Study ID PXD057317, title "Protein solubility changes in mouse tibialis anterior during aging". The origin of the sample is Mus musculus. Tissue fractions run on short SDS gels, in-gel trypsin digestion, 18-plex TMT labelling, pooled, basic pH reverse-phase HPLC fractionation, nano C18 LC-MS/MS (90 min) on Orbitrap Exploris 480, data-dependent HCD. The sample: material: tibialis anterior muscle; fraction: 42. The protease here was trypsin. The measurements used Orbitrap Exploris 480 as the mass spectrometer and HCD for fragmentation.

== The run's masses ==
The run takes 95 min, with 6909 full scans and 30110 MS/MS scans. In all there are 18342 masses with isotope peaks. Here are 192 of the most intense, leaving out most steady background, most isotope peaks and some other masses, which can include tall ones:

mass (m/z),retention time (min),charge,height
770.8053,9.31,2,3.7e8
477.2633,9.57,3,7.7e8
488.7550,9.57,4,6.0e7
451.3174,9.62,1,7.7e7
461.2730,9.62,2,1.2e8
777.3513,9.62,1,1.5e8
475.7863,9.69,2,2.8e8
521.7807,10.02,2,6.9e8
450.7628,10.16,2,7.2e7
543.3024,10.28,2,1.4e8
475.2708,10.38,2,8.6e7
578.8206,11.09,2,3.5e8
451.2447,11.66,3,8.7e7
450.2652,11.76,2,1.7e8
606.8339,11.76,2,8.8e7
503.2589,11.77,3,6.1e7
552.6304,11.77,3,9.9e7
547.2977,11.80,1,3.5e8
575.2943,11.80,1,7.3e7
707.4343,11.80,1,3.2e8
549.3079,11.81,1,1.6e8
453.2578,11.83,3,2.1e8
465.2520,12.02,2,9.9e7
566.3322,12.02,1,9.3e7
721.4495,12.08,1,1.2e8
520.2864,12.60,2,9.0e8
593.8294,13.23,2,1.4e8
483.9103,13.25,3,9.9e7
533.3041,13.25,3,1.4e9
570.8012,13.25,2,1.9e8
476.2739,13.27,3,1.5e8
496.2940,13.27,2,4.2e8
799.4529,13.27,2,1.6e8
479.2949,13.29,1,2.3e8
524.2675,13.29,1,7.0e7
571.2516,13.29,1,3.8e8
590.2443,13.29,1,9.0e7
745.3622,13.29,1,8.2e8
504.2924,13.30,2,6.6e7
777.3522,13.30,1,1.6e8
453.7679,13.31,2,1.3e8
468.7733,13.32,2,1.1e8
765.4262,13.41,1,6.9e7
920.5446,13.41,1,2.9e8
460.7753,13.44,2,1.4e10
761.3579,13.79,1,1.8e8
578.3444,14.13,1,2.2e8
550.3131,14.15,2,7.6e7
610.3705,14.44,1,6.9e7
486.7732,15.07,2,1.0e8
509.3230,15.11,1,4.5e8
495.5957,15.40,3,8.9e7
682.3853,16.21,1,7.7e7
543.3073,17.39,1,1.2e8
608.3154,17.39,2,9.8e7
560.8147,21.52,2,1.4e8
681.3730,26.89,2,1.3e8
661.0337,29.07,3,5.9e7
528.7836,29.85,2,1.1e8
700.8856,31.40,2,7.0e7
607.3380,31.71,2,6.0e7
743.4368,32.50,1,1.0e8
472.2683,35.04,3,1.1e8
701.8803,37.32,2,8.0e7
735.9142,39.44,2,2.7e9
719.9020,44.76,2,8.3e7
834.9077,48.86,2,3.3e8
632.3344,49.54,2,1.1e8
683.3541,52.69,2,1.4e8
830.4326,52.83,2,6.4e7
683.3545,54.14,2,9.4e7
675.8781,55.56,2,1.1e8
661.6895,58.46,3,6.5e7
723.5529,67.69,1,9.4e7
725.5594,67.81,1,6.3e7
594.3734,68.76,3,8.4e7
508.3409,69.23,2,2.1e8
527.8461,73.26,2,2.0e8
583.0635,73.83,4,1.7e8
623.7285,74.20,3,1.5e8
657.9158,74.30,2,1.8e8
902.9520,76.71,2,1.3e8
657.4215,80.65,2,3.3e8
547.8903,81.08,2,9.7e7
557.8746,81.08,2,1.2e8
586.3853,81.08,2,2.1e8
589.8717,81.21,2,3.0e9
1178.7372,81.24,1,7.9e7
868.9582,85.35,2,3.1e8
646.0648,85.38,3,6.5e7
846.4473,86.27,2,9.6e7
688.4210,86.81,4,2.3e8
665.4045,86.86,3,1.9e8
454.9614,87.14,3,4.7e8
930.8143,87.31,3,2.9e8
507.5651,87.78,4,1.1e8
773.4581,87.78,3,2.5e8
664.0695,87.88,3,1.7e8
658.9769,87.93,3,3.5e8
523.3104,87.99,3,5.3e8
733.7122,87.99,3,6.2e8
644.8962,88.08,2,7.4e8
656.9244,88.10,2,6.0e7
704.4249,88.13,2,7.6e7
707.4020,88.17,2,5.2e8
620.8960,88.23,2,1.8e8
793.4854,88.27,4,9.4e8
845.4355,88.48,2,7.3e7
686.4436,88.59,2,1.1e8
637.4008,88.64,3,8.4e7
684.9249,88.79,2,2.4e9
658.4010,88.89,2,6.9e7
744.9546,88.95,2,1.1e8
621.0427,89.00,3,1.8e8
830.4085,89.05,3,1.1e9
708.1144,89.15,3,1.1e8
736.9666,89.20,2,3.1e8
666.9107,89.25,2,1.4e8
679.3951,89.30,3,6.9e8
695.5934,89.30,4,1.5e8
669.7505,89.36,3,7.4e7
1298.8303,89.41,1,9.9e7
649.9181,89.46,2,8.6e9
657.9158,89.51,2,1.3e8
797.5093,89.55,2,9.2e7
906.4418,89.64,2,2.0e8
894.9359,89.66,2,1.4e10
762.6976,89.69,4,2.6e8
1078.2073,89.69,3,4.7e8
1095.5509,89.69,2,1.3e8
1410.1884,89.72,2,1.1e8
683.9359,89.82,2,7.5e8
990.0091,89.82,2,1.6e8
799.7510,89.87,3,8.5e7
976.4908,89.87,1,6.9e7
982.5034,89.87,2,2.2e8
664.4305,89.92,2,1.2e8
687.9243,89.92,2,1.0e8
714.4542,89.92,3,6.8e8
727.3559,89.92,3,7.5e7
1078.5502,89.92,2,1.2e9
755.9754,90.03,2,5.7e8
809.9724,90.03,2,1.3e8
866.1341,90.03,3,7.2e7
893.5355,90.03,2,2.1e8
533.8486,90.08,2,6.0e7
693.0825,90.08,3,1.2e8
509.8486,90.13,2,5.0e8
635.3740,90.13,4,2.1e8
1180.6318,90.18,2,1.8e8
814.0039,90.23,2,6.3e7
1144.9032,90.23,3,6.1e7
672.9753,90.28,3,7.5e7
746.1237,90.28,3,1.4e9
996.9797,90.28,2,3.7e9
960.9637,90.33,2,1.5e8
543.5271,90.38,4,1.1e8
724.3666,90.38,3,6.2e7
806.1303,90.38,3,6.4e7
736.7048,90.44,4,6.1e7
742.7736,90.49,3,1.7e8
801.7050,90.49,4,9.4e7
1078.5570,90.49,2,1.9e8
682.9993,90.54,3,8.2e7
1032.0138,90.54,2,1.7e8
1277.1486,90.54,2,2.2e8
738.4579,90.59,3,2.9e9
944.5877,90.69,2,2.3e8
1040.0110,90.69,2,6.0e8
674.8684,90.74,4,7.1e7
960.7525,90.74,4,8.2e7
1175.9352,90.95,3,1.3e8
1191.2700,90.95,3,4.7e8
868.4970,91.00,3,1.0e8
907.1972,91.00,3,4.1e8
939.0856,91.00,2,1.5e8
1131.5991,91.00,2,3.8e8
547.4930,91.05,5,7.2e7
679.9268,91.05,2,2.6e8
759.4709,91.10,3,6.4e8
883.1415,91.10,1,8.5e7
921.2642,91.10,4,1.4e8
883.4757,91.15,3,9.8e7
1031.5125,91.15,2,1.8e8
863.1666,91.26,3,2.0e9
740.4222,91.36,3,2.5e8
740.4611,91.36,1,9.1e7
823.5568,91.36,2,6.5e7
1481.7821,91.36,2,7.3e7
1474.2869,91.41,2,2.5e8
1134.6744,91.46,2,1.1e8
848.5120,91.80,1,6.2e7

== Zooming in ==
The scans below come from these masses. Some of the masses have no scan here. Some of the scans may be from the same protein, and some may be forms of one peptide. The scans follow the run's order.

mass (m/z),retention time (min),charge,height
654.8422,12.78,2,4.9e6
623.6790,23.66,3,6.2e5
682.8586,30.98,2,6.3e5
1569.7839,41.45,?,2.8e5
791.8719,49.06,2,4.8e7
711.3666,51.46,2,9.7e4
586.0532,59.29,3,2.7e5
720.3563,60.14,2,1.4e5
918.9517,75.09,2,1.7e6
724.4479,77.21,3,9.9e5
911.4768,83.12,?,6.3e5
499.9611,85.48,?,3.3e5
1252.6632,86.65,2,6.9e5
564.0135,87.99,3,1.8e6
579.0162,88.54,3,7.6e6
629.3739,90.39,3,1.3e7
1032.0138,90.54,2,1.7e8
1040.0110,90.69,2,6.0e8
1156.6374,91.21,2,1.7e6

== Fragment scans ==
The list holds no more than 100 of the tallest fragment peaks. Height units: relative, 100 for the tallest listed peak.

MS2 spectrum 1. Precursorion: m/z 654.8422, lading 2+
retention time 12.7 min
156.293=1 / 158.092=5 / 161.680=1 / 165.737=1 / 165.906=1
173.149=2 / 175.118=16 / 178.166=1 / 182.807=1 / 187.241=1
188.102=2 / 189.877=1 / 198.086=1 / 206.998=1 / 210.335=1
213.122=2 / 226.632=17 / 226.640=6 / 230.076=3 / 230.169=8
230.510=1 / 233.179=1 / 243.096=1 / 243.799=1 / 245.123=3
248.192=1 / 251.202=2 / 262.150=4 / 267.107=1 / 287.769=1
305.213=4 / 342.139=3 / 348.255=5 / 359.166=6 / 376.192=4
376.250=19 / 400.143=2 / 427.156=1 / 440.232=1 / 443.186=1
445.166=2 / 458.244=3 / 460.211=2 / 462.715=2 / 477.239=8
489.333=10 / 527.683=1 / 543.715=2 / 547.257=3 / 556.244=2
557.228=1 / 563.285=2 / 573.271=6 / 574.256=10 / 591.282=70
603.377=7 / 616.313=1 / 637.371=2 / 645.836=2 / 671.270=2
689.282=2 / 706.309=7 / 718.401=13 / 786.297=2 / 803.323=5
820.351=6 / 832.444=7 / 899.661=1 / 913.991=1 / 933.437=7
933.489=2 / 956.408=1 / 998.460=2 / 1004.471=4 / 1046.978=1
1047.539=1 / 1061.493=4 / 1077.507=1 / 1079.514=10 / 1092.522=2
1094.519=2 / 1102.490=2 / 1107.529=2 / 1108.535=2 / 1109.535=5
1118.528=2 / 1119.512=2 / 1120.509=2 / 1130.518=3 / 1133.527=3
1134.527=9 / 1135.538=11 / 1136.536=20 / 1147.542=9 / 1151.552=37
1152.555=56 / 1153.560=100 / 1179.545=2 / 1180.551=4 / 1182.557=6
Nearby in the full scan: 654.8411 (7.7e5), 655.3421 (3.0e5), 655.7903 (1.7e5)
Matches:
#1 (+304.21)-AINDNTNSR: firm
Source protein: Transmembrane p24 trafficking protein 2 (Tmed2, Q8BPI2)
Assigned peaks: 175.118 y1 +R, 262.150 y2 +S, 376.192 y3 +N, 477.239 y4 +T, 591.282 y5 +N, 706.309 y6 +D, 820.351 y7 +N, 933.437 y8 +I, 376.250 b1 +(+304.21)-A, 489.333 b2 +I, 603.377 b3 +N, 718.401 b4 +D, 832.444 b5 +N, 933.489 b6 +T, 1047.539 b7 +N, 158.092 y1-17, 245.123 y2-17, 359.166 y3-17, 460.211 y4-17, 573.271 y5-18, 574.256 y5-17, 689.282 y6-17, 803.323 y7-17, 348.255 a1, 645.836 prec-18(2+), 445.166 int. NDNT, 305.213 tag ion

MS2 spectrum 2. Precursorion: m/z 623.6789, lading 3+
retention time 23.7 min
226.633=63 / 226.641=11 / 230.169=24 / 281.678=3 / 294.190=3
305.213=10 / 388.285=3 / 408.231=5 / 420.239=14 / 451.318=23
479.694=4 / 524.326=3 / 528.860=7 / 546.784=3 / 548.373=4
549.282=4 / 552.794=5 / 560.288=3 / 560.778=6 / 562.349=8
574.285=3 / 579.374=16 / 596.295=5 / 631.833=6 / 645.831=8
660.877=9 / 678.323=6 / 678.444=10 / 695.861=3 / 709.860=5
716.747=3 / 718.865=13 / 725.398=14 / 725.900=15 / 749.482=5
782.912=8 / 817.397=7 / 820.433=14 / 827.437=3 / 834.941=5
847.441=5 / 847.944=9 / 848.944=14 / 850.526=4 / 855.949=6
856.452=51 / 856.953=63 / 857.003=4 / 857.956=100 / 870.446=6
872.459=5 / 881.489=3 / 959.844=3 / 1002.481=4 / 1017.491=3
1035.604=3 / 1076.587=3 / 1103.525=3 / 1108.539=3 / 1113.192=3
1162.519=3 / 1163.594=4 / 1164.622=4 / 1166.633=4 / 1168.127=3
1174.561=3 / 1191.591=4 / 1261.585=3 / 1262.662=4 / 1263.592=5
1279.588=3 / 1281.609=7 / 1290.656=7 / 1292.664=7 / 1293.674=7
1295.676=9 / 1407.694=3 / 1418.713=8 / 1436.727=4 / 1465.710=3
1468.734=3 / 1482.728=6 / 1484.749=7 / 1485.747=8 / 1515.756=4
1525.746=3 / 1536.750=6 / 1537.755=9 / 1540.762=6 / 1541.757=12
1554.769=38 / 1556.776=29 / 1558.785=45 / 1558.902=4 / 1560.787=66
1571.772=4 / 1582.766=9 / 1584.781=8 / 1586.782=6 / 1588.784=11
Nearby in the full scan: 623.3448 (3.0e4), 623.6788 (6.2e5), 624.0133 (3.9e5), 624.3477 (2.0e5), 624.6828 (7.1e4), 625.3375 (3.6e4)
Matches:
#1 (+304.21)-DEERGQTAVQK(+304.21): firm
Source protein: Carbonyl reductase [NADPH] 1 (Cbr1, P48758)
Assigned peaks: 451.318 y1 +K(+304.21), 579.374 y2 +Q, 678.444 y3 +V, 749.482 y4 +A, 850.526 y5 +T, 1035.604 y7 +GQ, 660.877 y9(2+) +ER, 725.398 y10(2+) +E, 420.239 b1 +(+304.21)-D, 549.282 b2 +E, 678.323 b3 +E, 560.778 b7(2+), 1191.591 b8 +A, 596.295 b8(2+), 1290.656 b9 +V, 645.831 b9(2+), 1418.713 b10 +Q, 709.860 b10(2+), 562.349 y2-17, 281.678 y2-17(2+), 817.397 b4-17, 1002.481 b6-17, 1103.525 b7-17, 1174.561 b8-17, 1163.594 a8, 1262.662 a9, 305.213 tag ion, 725.900 y10(2+) isotope

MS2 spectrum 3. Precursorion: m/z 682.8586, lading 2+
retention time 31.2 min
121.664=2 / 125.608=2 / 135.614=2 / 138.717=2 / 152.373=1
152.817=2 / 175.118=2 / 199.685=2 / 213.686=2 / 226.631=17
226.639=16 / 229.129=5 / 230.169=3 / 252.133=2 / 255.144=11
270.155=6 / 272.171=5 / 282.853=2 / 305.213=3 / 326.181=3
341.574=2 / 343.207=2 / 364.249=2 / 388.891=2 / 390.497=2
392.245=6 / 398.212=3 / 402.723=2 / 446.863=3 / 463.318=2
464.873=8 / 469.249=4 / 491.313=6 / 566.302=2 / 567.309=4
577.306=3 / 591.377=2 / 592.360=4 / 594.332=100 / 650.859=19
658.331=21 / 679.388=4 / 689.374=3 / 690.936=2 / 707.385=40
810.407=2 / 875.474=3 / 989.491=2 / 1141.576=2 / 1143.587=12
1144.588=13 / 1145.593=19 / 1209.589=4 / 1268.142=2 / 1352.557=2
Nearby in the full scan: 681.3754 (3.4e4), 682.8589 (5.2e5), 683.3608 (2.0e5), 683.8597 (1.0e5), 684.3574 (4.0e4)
Matches:
#1 (+304.21)-SVTDPAM(+15.99)APR: firm
Source protein: Nascent polypeptide-associated complex subunit alpha, muscle-specific form (Naca, P70670)
Assigned peaks: 175.118 y1 +R, 272.171 y2 +P, 343.207 y3 +A, 658.331 y6 +PAM(+15.99), 392.245 b1 +(+304.21)-S, 491.313 b2 +V, 592.360 b3 +T, 707.385 b4 +D, 875.474 b6 +PA, 255.144 y2-17, 326.181 y3-17, 594.332 y6-64, 810.407 y8-64, 689.374 b4-18, 364.249 a1, 463.318 a2, 679.388 a4, 650.859 prec-64(2+), 305.213 tag ion

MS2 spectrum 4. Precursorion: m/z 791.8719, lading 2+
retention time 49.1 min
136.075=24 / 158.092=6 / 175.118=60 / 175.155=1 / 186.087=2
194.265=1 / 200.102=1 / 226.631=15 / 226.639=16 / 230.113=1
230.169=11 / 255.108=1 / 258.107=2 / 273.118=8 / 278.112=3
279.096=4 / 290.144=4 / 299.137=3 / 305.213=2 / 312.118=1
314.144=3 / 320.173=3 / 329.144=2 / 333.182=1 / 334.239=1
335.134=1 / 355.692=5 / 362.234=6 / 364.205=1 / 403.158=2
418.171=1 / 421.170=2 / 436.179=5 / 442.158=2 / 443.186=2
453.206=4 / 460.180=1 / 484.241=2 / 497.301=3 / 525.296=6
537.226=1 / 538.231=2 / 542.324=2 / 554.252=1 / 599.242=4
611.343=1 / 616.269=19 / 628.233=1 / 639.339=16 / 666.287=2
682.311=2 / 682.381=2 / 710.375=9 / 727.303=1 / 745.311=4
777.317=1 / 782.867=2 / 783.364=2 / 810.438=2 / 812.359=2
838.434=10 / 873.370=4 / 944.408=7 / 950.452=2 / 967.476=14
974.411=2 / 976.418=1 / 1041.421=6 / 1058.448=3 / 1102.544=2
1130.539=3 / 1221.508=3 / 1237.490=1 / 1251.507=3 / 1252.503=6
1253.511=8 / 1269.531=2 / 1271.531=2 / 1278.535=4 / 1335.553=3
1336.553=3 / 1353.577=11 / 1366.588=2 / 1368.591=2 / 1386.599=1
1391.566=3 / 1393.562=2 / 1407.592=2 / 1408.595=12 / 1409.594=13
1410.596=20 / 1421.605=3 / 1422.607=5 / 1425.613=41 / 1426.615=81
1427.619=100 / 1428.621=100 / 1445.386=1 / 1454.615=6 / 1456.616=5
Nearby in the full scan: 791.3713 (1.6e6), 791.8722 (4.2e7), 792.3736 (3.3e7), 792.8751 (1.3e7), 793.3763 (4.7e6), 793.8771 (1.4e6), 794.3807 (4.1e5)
Matches:
#1 (+304.21)-GYNAQEYYDR: firm
Source protein: Glycogen phosphorylase, muscle form (Pygm, Q9WUB3)
Assigned peaks: 175.118 y1 +R, 290.144 y2 +D, 453.206 y3 +Y, 616.269 y4 +Y, 745.311 y5 +E, 873.370 y6 +Q, 944.408 y7 +A, 1058.448 y8 +N, 1221.508 y9 +Y, 362.234 b1 +(+304.21)-G, 525.296 b2 +Y, 639.339 b3 +N, 710.375 b4 +A, 838.434 b5 +Q, 967.476 b6 +E, 1130.539 b7 +Y, 158.092 y1-17, 273.118 y2-17, 436.179 y3-17, 599.242 y4-17, 727.303 y5-18, 1041.421 y8-17, 950.452 b6-17, 334.239 a1, 497.301 a2, 611.343 a3, 682.381 a4, 810.438 a5, 1102.544 a7, 782.867 prec-18(2+), 783.364 prec-17(2+), 314.144 int. NAQ, 329.144 int. AQE, 403.158 int. QEY-18, 421.170 int. QEY, 442.158 int. YYD, 443.186 int. NAQE, 136.075 imm. Y, 305.213 tag ion

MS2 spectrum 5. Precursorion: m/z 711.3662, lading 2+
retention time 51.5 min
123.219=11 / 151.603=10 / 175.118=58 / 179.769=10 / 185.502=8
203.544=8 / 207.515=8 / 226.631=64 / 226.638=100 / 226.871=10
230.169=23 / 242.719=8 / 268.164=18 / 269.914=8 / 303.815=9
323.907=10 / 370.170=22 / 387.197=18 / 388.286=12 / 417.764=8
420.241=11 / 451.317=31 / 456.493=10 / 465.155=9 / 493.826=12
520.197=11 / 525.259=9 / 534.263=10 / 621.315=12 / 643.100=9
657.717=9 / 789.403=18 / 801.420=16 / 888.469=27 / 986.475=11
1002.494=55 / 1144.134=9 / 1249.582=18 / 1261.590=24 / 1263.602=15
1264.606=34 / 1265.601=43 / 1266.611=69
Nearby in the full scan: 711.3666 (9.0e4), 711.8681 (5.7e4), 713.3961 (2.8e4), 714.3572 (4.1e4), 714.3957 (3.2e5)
Matches:
#1 (+304.21)-DNSPAVFPDR: firm
Source protein: RNA polymerase II subunit A C-terminal domain phosphatase (Ctdp1, Q7TSG2)
Assigned peaks: 175.118 y1 +R, 387.197 y3 +PD, 801.420 y7, 1002.494 y9 +NS, 420.241 b1 +(+304.21)-D, 621.315 b3 +NS, 789.403 b5 +PA, 888.469 b6 +V, 370.170 y3-17, 268.164 int. PAV

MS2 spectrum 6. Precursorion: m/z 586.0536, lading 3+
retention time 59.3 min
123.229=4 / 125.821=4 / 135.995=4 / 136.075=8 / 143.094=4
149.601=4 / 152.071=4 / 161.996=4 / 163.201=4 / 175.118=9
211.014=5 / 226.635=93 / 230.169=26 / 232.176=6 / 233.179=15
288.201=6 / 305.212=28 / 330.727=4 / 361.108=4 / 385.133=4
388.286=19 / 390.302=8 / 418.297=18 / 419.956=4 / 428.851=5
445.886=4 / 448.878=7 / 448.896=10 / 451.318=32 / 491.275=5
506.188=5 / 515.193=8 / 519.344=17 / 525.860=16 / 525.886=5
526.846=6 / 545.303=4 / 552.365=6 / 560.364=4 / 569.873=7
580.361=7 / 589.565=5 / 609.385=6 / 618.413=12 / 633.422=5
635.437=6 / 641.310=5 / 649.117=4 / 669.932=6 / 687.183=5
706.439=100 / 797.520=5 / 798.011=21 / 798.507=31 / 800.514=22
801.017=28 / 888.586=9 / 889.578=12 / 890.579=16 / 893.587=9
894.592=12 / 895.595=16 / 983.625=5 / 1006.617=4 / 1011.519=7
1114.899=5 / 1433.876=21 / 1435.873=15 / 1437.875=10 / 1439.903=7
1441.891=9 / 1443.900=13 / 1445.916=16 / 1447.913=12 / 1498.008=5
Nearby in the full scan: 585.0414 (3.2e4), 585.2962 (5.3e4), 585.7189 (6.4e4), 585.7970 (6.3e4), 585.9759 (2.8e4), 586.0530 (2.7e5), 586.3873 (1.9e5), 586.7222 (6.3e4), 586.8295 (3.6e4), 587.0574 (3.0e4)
Matches:
#1 (+304.21)-LTVK(+304.21)PGTK(+304.21): firm
Source protein: Poly [ADP-ribose] polymerase 1 (Parp1, P11103)
Assigned peaks: 451.318 y1 +K(+304.21), 552.365 y2 +T, 609.385 y3 +G, 706.439 y4 +P, 569.873 y5(2+) +K(+304.21), 669.932 y7(2+) +TV, 418.297 b1 +(+304.21)-L, 519.344 b2 +T, 618.413 b3 +V, 525.860 b4(2+) +K(+304.21), 390.302 a1, 633.422 int. TVK(+304.21), 305.212 tag ion

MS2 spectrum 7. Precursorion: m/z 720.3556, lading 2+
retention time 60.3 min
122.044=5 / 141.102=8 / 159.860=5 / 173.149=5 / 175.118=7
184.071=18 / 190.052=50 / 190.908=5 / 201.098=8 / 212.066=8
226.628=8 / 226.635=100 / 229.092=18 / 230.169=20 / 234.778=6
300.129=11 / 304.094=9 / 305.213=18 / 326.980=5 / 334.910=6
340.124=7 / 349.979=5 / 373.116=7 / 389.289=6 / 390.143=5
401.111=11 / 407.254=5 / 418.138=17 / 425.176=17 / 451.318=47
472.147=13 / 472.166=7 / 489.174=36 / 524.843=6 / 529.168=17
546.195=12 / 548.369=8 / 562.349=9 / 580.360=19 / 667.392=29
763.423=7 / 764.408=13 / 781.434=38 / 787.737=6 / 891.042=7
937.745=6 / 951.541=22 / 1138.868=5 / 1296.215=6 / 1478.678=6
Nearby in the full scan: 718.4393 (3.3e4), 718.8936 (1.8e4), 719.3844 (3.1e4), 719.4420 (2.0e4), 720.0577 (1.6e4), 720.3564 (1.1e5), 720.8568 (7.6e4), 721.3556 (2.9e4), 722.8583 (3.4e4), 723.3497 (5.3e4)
Matches:
#1 (+42.01)-M(+15.99)NNAGLNSEK(+304.21): firm
Source protein: Bleomycin hydrolase (Blmh, Q8R016)
Assigned peaks: 451.318 y1 +K(+304.21), 580.360 y2 +E, 667.392 y3 +S, 781.434 y4 +N, 951.541 y6 +GL, 190.052 b1 +(+42.01)-M(+15.99), 304.094 b2 +N, 418.138 b3 +N, 489.174 b4 +A, 546.195 b5 +G, 562.349 y2-18, 763.423 y4-18, 764.408 y4-17, 401.111 b3-17, 425.176 b4-64, 472.147 b4-17, 529.168 b5-17, 390.143 a3, 201.098 int. NN-28, 229.092 int. NN, 300.129 int. NNA, 305.213 tag ion

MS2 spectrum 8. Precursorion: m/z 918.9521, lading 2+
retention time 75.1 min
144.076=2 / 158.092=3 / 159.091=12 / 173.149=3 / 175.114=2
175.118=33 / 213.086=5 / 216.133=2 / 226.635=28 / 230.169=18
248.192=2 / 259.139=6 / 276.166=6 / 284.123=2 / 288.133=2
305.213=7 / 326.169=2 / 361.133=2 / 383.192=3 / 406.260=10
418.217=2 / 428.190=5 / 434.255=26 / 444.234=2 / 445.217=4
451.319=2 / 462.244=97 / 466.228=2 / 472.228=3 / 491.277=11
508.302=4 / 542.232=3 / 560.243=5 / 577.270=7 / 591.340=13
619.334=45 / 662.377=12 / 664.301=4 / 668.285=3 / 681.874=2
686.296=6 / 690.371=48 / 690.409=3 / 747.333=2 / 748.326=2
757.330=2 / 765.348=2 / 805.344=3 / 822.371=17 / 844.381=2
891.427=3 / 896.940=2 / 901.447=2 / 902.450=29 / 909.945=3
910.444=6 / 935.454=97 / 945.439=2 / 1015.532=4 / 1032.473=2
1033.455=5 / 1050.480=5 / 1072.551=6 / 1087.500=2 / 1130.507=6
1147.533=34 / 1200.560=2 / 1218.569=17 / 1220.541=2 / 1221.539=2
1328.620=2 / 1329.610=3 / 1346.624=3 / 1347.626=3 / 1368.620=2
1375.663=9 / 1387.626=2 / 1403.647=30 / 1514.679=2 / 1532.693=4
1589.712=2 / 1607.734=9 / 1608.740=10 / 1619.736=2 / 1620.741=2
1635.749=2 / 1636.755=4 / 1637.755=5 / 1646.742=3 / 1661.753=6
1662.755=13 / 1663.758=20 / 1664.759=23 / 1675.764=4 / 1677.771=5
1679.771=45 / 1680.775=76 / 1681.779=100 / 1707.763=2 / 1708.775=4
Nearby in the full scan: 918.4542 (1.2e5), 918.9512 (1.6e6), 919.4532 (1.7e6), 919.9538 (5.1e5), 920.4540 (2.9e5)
Matches:
#1 (+304.21)-EGQAPDLGTSDWTR: firm
Source protein: Microtubule-associated protein tau (Mapt, P10637)
Assigned peaks: 175.118 y1 +R, 276.166 y2 +T, 462.244 y3 +W, 577.270 y4 +D, 664.301 y5 +S, 765.348 y6 +T, 822.371 y7 +G, 935.454 y8 +L, 1050.480 y9 +D, 1147.533 y10 +P, 1218.569 y11 +A, 1346.624 y12 +Q, 1403.647 y13 +G, 434.255 b1 +(+304.21)-E, 491.277 b2 +G, 619.334 b3 +Q, 690.371 b4 +A, 902.450 b6 +PD, 1015.532 b7 +L, 1072.551 b8 +G, 1375.663 b11 +TSD, 158.092 y1-17, 259.139 y2-17, 444.234 y3-18, 445.217 y3-17, 560.243 y4-17, 747.333 y6-18, 748.326 y6-17, 805.344 y7-17, 1032.473 y9-18, 1033.455 y9-17, 1130.507 y10-17, 1200.560 y11-18, 1328.620 y12-18, 1329.610 y12-17, 406.260 a1, 591.340 a3, 662.377 a4, 909.945 prec-18(2+), 910.444 prec-17(2+), 213.086 int. PD, 284.123 int. APD, 288.133 int. WT, 326.169 int. PDL, 361.133 int. GTSD, 383.192 int. PDLG, 159.091 imm. W, 305.213 tag ion, 1347.626 y12 isotope

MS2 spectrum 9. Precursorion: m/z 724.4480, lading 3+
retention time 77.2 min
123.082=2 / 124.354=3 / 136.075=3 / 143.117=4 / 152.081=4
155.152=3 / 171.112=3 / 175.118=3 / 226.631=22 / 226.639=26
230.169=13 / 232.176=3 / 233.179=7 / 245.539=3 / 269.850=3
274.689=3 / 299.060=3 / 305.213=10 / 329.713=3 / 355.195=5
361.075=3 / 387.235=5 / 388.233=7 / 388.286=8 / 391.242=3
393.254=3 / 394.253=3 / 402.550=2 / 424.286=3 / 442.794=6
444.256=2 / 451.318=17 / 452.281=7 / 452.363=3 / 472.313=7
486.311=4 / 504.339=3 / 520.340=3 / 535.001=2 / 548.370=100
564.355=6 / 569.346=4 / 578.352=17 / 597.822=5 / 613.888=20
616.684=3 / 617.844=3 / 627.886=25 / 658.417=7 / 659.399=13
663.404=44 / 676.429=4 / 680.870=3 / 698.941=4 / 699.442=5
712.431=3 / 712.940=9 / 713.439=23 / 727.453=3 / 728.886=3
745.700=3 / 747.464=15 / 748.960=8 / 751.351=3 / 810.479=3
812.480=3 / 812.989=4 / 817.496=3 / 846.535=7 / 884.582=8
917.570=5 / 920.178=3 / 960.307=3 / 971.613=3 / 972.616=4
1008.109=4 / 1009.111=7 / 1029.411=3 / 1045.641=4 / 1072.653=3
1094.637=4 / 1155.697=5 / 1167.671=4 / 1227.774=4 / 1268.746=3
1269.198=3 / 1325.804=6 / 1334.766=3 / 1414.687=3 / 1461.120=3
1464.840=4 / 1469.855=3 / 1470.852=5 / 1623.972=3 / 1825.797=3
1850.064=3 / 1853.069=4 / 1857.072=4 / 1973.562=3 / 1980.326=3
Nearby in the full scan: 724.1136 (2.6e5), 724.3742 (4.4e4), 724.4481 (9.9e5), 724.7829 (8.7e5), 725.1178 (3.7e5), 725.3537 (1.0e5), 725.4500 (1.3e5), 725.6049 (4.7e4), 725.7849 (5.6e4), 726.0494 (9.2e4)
Matches:
#1 (+304.21)-FK(+304.21)SPSVAVAQPK(+304.21): firm
Source protein: Electrogenic aspartate/glutamate antiporter SLC25A12, mitochondrial (Slc25a12, Q8BH59)
Assigned peaks: 451.318 y1 +K(+304.21), 548.370 y2 +P, 274.689 y2(2+), 676.429 y3 +Q, 747.464 y4 +A, 846.535 y5 +V, 917.570 y6 +A, 452.281 b1 +(+304.21)-F, 884.582 b2 +K(+304.21), 442.794 b2(2+), 971.613 b3 +S, 486.311 b3(2+), 1155.697 b5 +PS, 578.352 b5(2+), 627.886 b6(2+) +V, 1325.804 b7 +A, 663.404 b7(2+), 712.940 b8(2+) +V, 1623.972 b10 +AQ, 812.480 b10(2+), 658.417 y3-18, 659.399 y3-17, 569.346 b5-18(2+), 424.286 a1, 143.117 int. VA-28, 171.112 int. VA, 355.195 int. PSVA, 520.340 int. K(+304.21)S, 305.213 tag ion, 812.989 b10(2+) isotope, 972.616 b3 isotope

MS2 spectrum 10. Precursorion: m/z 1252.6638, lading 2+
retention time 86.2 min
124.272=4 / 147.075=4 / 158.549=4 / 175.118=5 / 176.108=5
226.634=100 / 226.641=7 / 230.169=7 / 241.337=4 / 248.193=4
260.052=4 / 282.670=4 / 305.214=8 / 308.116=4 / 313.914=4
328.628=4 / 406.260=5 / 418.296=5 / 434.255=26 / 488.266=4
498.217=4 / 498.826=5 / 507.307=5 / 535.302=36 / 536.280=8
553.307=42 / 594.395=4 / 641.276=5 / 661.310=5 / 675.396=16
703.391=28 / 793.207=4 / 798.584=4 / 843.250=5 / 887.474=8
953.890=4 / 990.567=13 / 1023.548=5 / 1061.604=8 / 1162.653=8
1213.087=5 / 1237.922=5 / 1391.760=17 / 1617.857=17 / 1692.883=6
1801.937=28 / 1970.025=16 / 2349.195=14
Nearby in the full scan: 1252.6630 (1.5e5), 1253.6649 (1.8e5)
Matches:
#1 (+304.21)-ETPAPSPEGATTAPVQIPPSPR: good
Source protein: Nascent polypeptide-associated complex subunit alpha, muscle-specific form (Naca, P70670)
Assigned peaks: 175.118 y1 +R, 553.307 y5, 990.567 y9, 1061.604 y10 +A, 1162.653 y11 +T, 1391.760 y14 +GAT, 1617.857 y16 +PE, 1801.937 y18 +PS, 1970.025 y20 +PA, 434.255 b1 +(+304.21)-E, 535.302 b2 +T, 703.391 b4 +PA, 887.474 b6 +PS, 536.280 y5-17, 1692.883 b15-18, 406.260 a1, 507.307 a2, 675.396 a4, 305.214 tag ion

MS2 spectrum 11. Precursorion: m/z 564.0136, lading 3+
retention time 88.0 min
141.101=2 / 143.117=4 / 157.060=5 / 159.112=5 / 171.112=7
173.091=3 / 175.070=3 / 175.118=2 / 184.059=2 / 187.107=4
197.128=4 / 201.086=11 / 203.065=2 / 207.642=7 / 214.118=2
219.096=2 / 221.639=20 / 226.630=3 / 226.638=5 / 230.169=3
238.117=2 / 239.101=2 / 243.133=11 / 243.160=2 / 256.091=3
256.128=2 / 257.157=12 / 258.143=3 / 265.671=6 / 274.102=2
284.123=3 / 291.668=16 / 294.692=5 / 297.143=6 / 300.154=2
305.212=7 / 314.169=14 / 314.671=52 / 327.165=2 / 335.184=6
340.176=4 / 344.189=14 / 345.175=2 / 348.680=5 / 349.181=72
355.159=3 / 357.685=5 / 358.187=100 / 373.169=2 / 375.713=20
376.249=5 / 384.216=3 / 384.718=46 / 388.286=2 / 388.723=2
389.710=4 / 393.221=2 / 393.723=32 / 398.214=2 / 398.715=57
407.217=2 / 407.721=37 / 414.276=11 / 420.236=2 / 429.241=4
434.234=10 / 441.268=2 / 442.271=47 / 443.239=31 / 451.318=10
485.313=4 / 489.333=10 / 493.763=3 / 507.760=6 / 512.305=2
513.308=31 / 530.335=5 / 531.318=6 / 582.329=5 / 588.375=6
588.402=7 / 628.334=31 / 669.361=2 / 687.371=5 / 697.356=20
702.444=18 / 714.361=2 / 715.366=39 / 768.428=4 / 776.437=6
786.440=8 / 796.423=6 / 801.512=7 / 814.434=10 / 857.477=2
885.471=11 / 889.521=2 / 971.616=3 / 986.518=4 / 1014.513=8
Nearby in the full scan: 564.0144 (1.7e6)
Matches:
#1 (+304.21)-AIVNVIGMHK(+304.21): good
Source protein: Splicing factor 3B subunit 1 (Sf3b1, Q99NB9)
Assigned peaks: 451.318 y1 +K(+304.21), 588.375 y2 +H, 294.692 y2(2+), 776.437 y4 +GM, 388.723 y4(2+), 889.521 y5 +I, 376.249 b1 +(+304.21)-A, 489.333 b2 +I, 588.402 b3 +V, 702.444 b4 +N, 801.512 b5 +V, 971.616 b7 +IG, 305.212 tag ion

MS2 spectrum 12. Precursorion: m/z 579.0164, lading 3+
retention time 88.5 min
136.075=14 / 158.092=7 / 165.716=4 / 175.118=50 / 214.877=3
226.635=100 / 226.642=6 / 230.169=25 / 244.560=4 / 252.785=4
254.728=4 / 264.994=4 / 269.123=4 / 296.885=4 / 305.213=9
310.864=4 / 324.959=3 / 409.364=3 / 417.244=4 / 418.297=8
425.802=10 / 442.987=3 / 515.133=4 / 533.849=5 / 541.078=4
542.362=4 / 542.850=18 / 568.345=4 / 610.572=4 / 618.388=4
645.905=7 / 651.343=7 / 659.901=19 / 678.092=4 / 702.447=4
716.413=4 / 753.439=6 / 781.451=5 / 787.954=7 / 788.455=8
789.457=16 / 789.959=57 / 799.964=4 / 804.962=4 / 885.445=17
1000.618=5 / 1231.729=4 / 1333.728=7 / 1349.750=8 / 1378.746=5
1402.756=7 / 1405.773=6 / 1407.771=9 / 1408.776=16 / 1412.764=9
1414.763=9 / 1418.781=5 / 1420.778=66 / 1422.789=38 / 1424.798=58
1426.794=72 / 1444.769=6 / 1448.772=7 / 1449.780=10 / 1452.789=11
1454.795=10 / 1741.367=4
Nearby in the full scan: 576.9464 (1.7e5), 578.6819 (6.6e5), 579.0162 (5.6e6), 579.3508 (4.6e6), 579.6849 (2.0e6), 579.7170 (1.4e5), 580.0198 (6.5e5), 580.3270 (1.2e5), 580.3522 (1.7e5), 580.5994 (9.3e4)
Matches:
#1 (+304.21)-LK(+304.21)FSAYLER: firm
Source protein: Glycogen phosphorylase, muscle form (Pygm, Q9WUB3)
Assigned peaks: 175.118 y1 +R, 417.244 y3 +LE, 651.343 y5 +AY, 885.445 y7 +FS, 418.297 b1 +(+304.21)-L, 425.802 b2(2+) +K(+304.21), 542.850 b4(2+) +FS, 659.901 b6(2+) +AY, 158.092 y1-17, 533.849 b4-18(2+), 136.075 imm. Y, 305.213 tag ion

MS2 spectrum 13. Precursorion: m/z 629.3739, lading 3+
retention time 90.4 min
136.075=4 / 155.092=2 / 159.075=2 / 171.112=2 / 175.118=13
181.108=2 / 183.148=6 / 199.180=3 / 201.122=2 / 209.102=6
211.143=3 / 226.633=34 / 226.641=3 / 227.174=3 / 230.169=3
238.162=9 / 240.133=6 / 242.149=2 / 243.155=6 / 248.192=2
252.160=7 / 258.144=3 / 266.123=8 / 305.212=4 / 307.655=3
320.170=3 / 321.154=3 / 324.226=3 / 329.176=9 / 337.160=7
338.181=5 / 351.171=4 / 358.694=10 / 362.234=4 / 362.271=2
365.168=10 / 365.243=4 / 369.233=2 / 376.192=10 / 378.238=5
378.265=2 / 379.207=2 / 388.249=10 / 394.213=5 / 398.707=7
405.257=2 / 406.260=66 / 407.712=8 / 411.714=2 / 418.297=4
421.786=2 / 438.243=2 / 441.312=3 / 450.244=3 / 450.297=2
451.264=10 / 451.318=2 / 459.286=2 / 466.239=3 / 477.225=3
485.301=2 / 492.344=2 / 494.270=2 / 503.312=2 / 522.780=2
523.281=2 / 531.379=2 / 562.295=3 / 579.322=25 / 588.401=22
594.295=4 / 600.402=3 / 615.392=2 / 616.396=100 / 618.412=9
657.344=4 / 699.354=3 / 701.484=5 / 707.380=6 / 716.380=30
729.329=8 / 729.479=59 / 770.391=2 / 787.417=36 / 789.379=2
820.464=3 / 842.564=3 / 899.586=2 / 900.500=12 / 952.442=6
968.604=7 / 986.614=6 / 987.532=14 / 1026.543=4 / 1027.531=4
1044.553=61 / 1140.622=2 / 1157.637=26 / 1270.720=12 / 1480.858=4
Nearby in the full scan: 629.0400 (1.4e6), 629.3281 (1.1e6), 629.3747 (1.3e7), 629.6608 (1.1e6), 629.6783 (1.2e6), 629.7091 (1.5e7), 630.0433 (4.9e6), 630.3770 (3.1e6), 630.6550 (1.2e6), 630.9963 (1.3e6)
Matches:
#1 (+304.21)-TPILLGSLAHQIYR: firm
Source protein: 3-hydroxyisobutyrate dehydrogenase, mitochondrial (Hibadh, Q99L13)
Assigned peaks: 175.118 y1 +R, 338.181 y2 +Y, 451.264 y3 +I, 579.322 y4 +Q, 716.380 y5 +H, 358.694 y5(2+), 787.417 y6 +A, 394.213 y6(2+), 900.500 y7 +L, 987.532 y8 +S, 494.270 y8(2+), 1044.553 y9 +G, 522.780 y9(2+), 1157.637 y10 +L, 1270.720 y11 +L, 1480.858 y13 +PI, 406.260 b1 +(+304.21)-T, 503.312 b2 +P, 616.396 b3 +I, 729.479 b4 +L, 842.564 b5 +L, 899.586 b6 +G, 986.614 b7 +S, 320.170 y2-18, 321.154 y2-17, 562.295 y4-17, 699.354 y5-17, 770.391 y6-17, 1026.543 y9-18, 1027.531 y9-17, 485.301 b2-18, 968.604 b7-18, 378.265 a1, 588.401 a3, 701.484 a4, 171.112 int. LG, 181.108 int. AH-28, 183.148 int. PI-28, 199.180 int. IL-28, 201.122 int. SL, 209.102 int. AH, 211.143 int. PI, 227.174 int. IL, 240.133 int. LGS-18, 242.149 int. QI, 258.144 int. LGS, 266.123 int. HQ, 324.226 int. PIL, 329.176 int. GSLA, 337.160 int. AHQ, 379.207 int. HQI, 450.244 int. LAHQ, 136.075 imm. Y, 305.212 tag ion, 523.281 y9(2+) isotope

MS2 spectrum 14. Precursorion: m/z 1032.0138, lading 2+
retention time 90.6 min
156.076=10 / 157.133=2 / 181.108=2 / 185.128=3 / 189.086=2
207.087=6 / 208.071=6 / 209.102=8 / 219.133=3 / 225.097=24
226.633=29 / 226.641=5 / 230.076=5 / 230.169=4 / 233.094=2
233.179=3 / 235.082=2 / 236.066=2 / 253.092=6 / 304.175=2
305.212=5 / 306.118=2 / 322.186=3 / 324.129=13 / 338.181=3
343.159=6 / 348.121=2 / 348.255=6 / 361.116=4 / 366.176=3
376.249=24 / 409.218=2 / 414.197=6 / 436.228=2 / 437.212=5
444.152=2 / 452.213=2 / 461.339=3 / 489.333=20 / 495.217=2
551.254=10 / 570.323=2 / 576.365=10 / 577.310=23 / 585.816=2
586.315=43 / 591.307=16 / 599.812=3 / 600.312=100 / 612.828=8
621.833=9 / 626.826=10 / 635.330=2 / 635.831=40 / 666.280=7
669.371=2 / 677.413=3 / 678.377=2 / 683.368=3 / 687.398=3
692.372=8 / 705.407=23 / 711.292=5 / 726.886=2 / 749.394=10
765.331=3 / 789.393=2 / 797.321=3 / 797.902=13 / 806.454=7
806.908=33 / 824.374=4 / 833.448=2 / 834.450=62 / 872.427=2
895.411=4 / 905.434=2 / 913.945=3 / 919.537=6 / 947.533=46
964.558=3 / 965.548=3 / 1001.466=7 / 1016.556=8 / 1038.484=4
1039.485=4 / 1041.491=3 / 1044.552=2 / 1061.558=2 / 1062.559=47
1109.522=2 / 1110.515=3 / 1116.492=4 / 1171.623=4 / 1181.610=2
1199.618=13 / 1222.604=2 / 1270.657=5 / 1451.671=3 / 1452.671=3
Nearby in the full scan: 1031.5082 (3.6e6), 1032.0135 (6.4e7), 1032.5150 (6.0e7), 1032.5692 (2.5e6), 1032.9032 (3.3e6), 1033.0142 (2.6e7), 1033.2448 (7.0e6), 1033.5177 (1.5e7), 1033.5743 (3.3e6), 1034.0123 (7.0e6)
Matches:
#1 (+304.21)-AISEELDHALNDMTSI: firm
Source protein: Tropomyosin alpha-1 chain (Tpm1, P58771)
Assigned peaks: 219.133 y2 +SI, 1001.466 y9, 1116.492 y10 +D, 376.249 b1 +(+304.21)-A, 489.333 b2 +I, 576.365 b3 +S, 705.407 b4 +E, 834.450 b5 +E, 947.533 b6 +L, 1062.559 b7 +D, 1199.618 b8 +H, 600.312 b8(2+), 1270.657 b9 +A, 635.831 b9(2+), 692.372 b10(2+) +L, 749.394 b11(2+) +N, 806.908 b12(2+) +D, 872.427 b13(2+) +M, 687.398 b4-18, 1044.552 b7-18, 1181.610 b8-18, 591.307 b8-18(2+), 626.826 b9-18(2+), 683.368 b10-18(2+), 797.902 b12-18(2+), 913.945 b14-18(2+), 348.255 a1, 461.339 a2, 677.413 a4, 806.454 a5, 919.537 a6, 1171.623 a8, 157.133 int. AL-28, 181.108 int. HA-28, 185.128 int. AL, 189.086 int. TS, 209.102 int. HA, 225.097 int. DH-28, 230.076 int. ND, 233.094 int. MT, 253.092 int. DH, 322.186 int. HAL, 324.129 int. DHA, 343.159 int. LND, 348.121 int. DMT, 361.116 int. NDM, 366.176 int. LDH, 414.197 int. ALND, 436.228 int. HALN, 437.212 int. LDHA, 495.217 int. ELDH, 305.212 tag ion

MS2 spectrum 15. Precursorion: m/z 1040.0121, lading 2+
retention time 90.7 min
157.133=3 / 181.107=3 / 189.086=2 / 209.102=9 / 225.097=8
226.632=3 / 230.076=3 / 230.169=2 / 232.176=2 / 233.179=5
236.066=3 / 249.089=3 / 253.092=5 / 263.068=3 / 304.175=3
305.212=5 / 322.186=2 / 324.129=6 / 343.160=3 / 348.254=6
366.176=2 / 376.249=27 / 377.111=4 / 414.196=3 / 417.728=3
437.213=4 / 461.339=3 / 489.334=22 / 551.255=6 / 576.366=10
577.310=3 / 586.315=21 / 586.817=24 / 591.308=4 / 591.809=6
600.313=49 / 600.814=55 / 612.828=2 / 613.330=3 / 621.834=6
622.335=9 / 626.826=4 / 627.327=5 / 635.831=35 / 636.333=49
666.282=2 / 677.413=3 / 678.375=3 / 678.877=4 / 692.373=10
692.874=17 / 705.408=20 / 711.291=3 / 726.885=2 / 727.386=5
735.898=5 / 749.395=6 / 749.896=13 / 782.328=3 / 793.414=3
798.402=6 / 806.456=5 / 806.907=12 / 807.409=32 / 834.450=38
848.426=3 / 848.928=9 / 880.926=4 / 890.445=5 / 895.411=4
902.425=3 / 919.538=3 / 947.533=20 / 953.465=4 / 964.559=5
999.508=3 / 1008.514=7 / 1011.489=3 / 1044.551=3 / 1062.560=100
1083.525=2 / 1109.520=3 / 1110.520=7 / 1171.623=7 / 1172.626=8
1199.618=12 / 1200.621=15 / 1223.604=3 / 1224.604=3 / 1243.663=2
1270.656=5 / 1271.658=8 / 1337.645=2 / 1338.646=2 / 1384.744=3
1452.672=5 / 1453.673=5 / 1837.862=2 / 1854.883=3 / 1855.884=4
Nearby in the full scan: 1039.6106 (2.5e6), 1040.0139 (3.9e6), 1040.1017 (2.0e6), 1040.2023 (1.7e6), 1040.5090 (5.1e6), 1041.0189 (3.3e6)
Against scan 14, the neutral mass is about 16.00 Da heavier. The peaks in common include scan 14's b7, b8, b8(2+), b9, b9(2+), b10(2+), b11(2+) and b12(2+).
Matches:
#1 (+304.21)-AISEELDHALNDM(+15.99)TSI: firm
Source protein: Tropomyosin alpha-1 chain (Tpm1, P58771)
Assigned peaks: 376.249 b1 +(+304.21)-A, 489.334 b2 +I, 576.366 b3 +S, 705.408 b4 +E, 834.450 b5 +E, 947.533 b6 +L, 1062.560 b7 +D, 1199.618 b8 +H, 600.313 b8(2+), 1270.656 b9 +A, 635.831 b9(2+), 692.373 b10(2+) +L, 749.395 b11(2+) +N, 806.907 b12(2+) +D, 953.465 y9-64, 1044.551 b7-18, 591.308 b8-18(2+), 626.826 b9-18(2+), 798.402 b12-17(2+), 348.254 a1, 461.339 a2, 677.413 a4, 806.456 a5, 919.538 a6, 1171.623 a8, 181.107 int. HA-28, 189.086 int. TS, 209.102 int. HA, 225.097 int. DH-28, 230.076 int. ND, 249.089 int. M(+15.99)T, 253.092 int. DH, 263.068 int. DM(+15.99), 322.186 int. HAL, 324.129 int. DHA, 343.160 int. LND, 366.176 int. LDH, 377.111 int. NDM(+15.99), 414.196 int. ALND, 437.213 int. LDHA, 305.212 tag ion, 591.809 b8-18(2+) isotope, 600.814 b8(2+) isotope, 627.327 b9-18(2+) isotope, 636.333 b9(2+) isotope, 1172.626 a8 isotope, 1200.621 b8 isotope, 1271.658 b9 isotope

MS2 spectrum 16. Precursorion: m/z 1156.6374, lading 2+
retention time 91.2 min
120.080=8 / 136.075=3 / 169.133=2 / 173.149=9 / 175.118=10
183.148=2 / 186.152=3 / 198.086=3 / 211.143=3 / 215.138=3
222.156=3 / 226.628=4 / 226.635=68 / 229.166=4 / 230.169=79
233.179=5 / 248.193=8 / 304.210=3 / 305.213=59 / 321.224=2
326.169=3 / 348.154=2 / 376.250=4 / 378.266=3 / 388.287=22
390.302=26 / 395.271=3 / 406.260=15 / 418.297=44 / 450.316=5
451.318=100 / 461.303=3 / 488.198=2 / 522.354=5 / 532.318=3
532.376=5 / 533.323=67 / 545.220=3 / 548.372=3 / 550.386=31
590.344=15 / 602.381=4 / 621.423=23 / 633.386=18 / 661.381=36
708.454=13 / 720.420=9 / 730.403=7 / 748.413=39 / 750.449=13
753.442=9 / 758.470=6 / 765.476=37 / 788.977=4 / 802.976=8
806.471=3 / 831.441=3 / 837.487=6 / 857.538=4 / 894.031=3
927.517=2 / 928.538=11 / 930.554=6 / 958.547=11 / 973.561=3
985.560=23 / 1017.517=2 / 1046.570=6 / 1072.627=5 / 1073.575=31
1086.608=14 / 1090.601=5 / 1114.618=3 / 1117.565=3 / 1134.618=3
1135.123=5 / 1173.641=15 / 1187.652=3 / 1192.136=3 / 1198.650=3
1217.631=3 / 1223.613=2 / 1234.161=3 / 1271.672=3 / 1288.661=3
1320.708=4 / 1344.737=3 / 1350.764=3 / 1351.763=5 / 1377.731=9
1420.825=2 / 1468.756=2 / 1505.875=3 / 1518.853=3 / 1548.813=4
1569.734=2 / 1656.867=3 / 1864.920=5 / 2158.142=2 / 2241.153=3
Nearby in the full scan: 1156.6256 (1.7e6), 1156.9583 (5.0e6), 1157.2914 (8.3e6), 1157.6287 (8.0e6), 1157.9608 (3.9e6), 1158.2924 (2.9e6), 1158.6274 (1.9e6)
Matches:
#1 (+304.21)-TPVGFIGLGNMGNPMAK(+304.21): fair
Source protein: 3-hydroxyisobutyrate dehydrogenase, mitochondrial (Hibadh, Q99L13), if the peptide is right
Assigned peaks: 451.318 y1 +K(+304.21), 522.354 y2 +A, 750.449 y4 +PM, 1223.613 y9, 406.260 b1 +(+304.21)-T, 602.381 b3 +PV, 806.471 b5 +GF, 378.266 a1, 120.080 imm. F, 305.213 tag ion

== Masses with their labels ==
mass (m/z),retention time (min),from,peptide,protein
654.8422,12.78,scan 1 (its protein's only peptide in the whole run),(+304.21)-AINDNTNSR,Tmed2 (rests on one peptide)
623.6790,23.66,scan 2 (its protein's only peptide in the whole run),(+304.21)-DEERGQTAVQK(+304.21),Cbr1 (rests on one peptide)
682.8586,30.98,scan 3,(+304.21)-SVTDPAM(+15.99)APR,Naca
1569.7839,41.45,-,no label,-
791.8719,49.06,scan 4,(+304.21)-GYNAQEYYDR,Pygm
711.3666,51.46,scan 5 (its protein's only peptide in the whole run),(+304.21)-DNSPAVFPDR,Ctdp1 (rests on one peptide)
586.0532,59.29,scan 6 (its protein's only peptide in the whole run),(+304.21)-LTVK(+304.21)PGTK(+304.21),Parp1 (rests on one peptide)
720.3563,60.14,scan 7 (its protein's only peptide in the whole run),(+42.01)-M(+15.99)NNAGLNSEK(+304.21),Blmh (rests on one peptide)
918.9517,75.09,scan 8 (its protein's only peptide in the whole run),(+304.21)-EGQAPDLGTSDWTR,Mapt (rests on one peptide)
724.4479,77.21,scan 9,(+304.21)-FK(+304.21)SPSVAVAQPK(+304.21),Slc25a12
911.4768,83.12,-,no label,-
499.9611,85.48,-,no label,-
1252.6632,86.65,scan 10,(+304.21)-ETPAPSPEGATTAPVQIPPSPR,Naca
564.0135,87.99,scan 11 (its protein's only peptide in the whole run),(+304.21)-AIVNVIGMHK(+304.21),Sf3b1 (rests on one peptide)
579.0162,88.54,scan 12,(+304.21)-LK(+304.21)FSAYLER,Pygm
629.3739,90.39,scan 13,(+304.21)-TPILLGSLAHQIYR,Hibadh
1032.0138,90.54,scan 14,(+304.21)-AISEELDHALNDMTSI,Tpm1
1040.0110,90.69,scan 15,(+304.21)-AISEELDHALNDM(+15.99)TSI,Tpm1
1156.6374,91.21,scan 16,(+304.21)-TPVGFIGLGNMGNPMAK(+304.21) (uncertain),"Hibadh, if the peptide is right"

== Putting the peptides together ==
- Scans 3 and 10: 2 peptides of Nascent polypeptide-associated complex subunit alpha, muscle-specific form (Naca, P70670). These scans cover residues 588-597 and 1363-1384 of its 2187 residues.
- Scans 4 and 12: 2 peptides of Glycogen phosphorylase, muscle form (Pygm, Q9WUB3). These scans cover residues 544-552 and 726-735 of its 842 residues.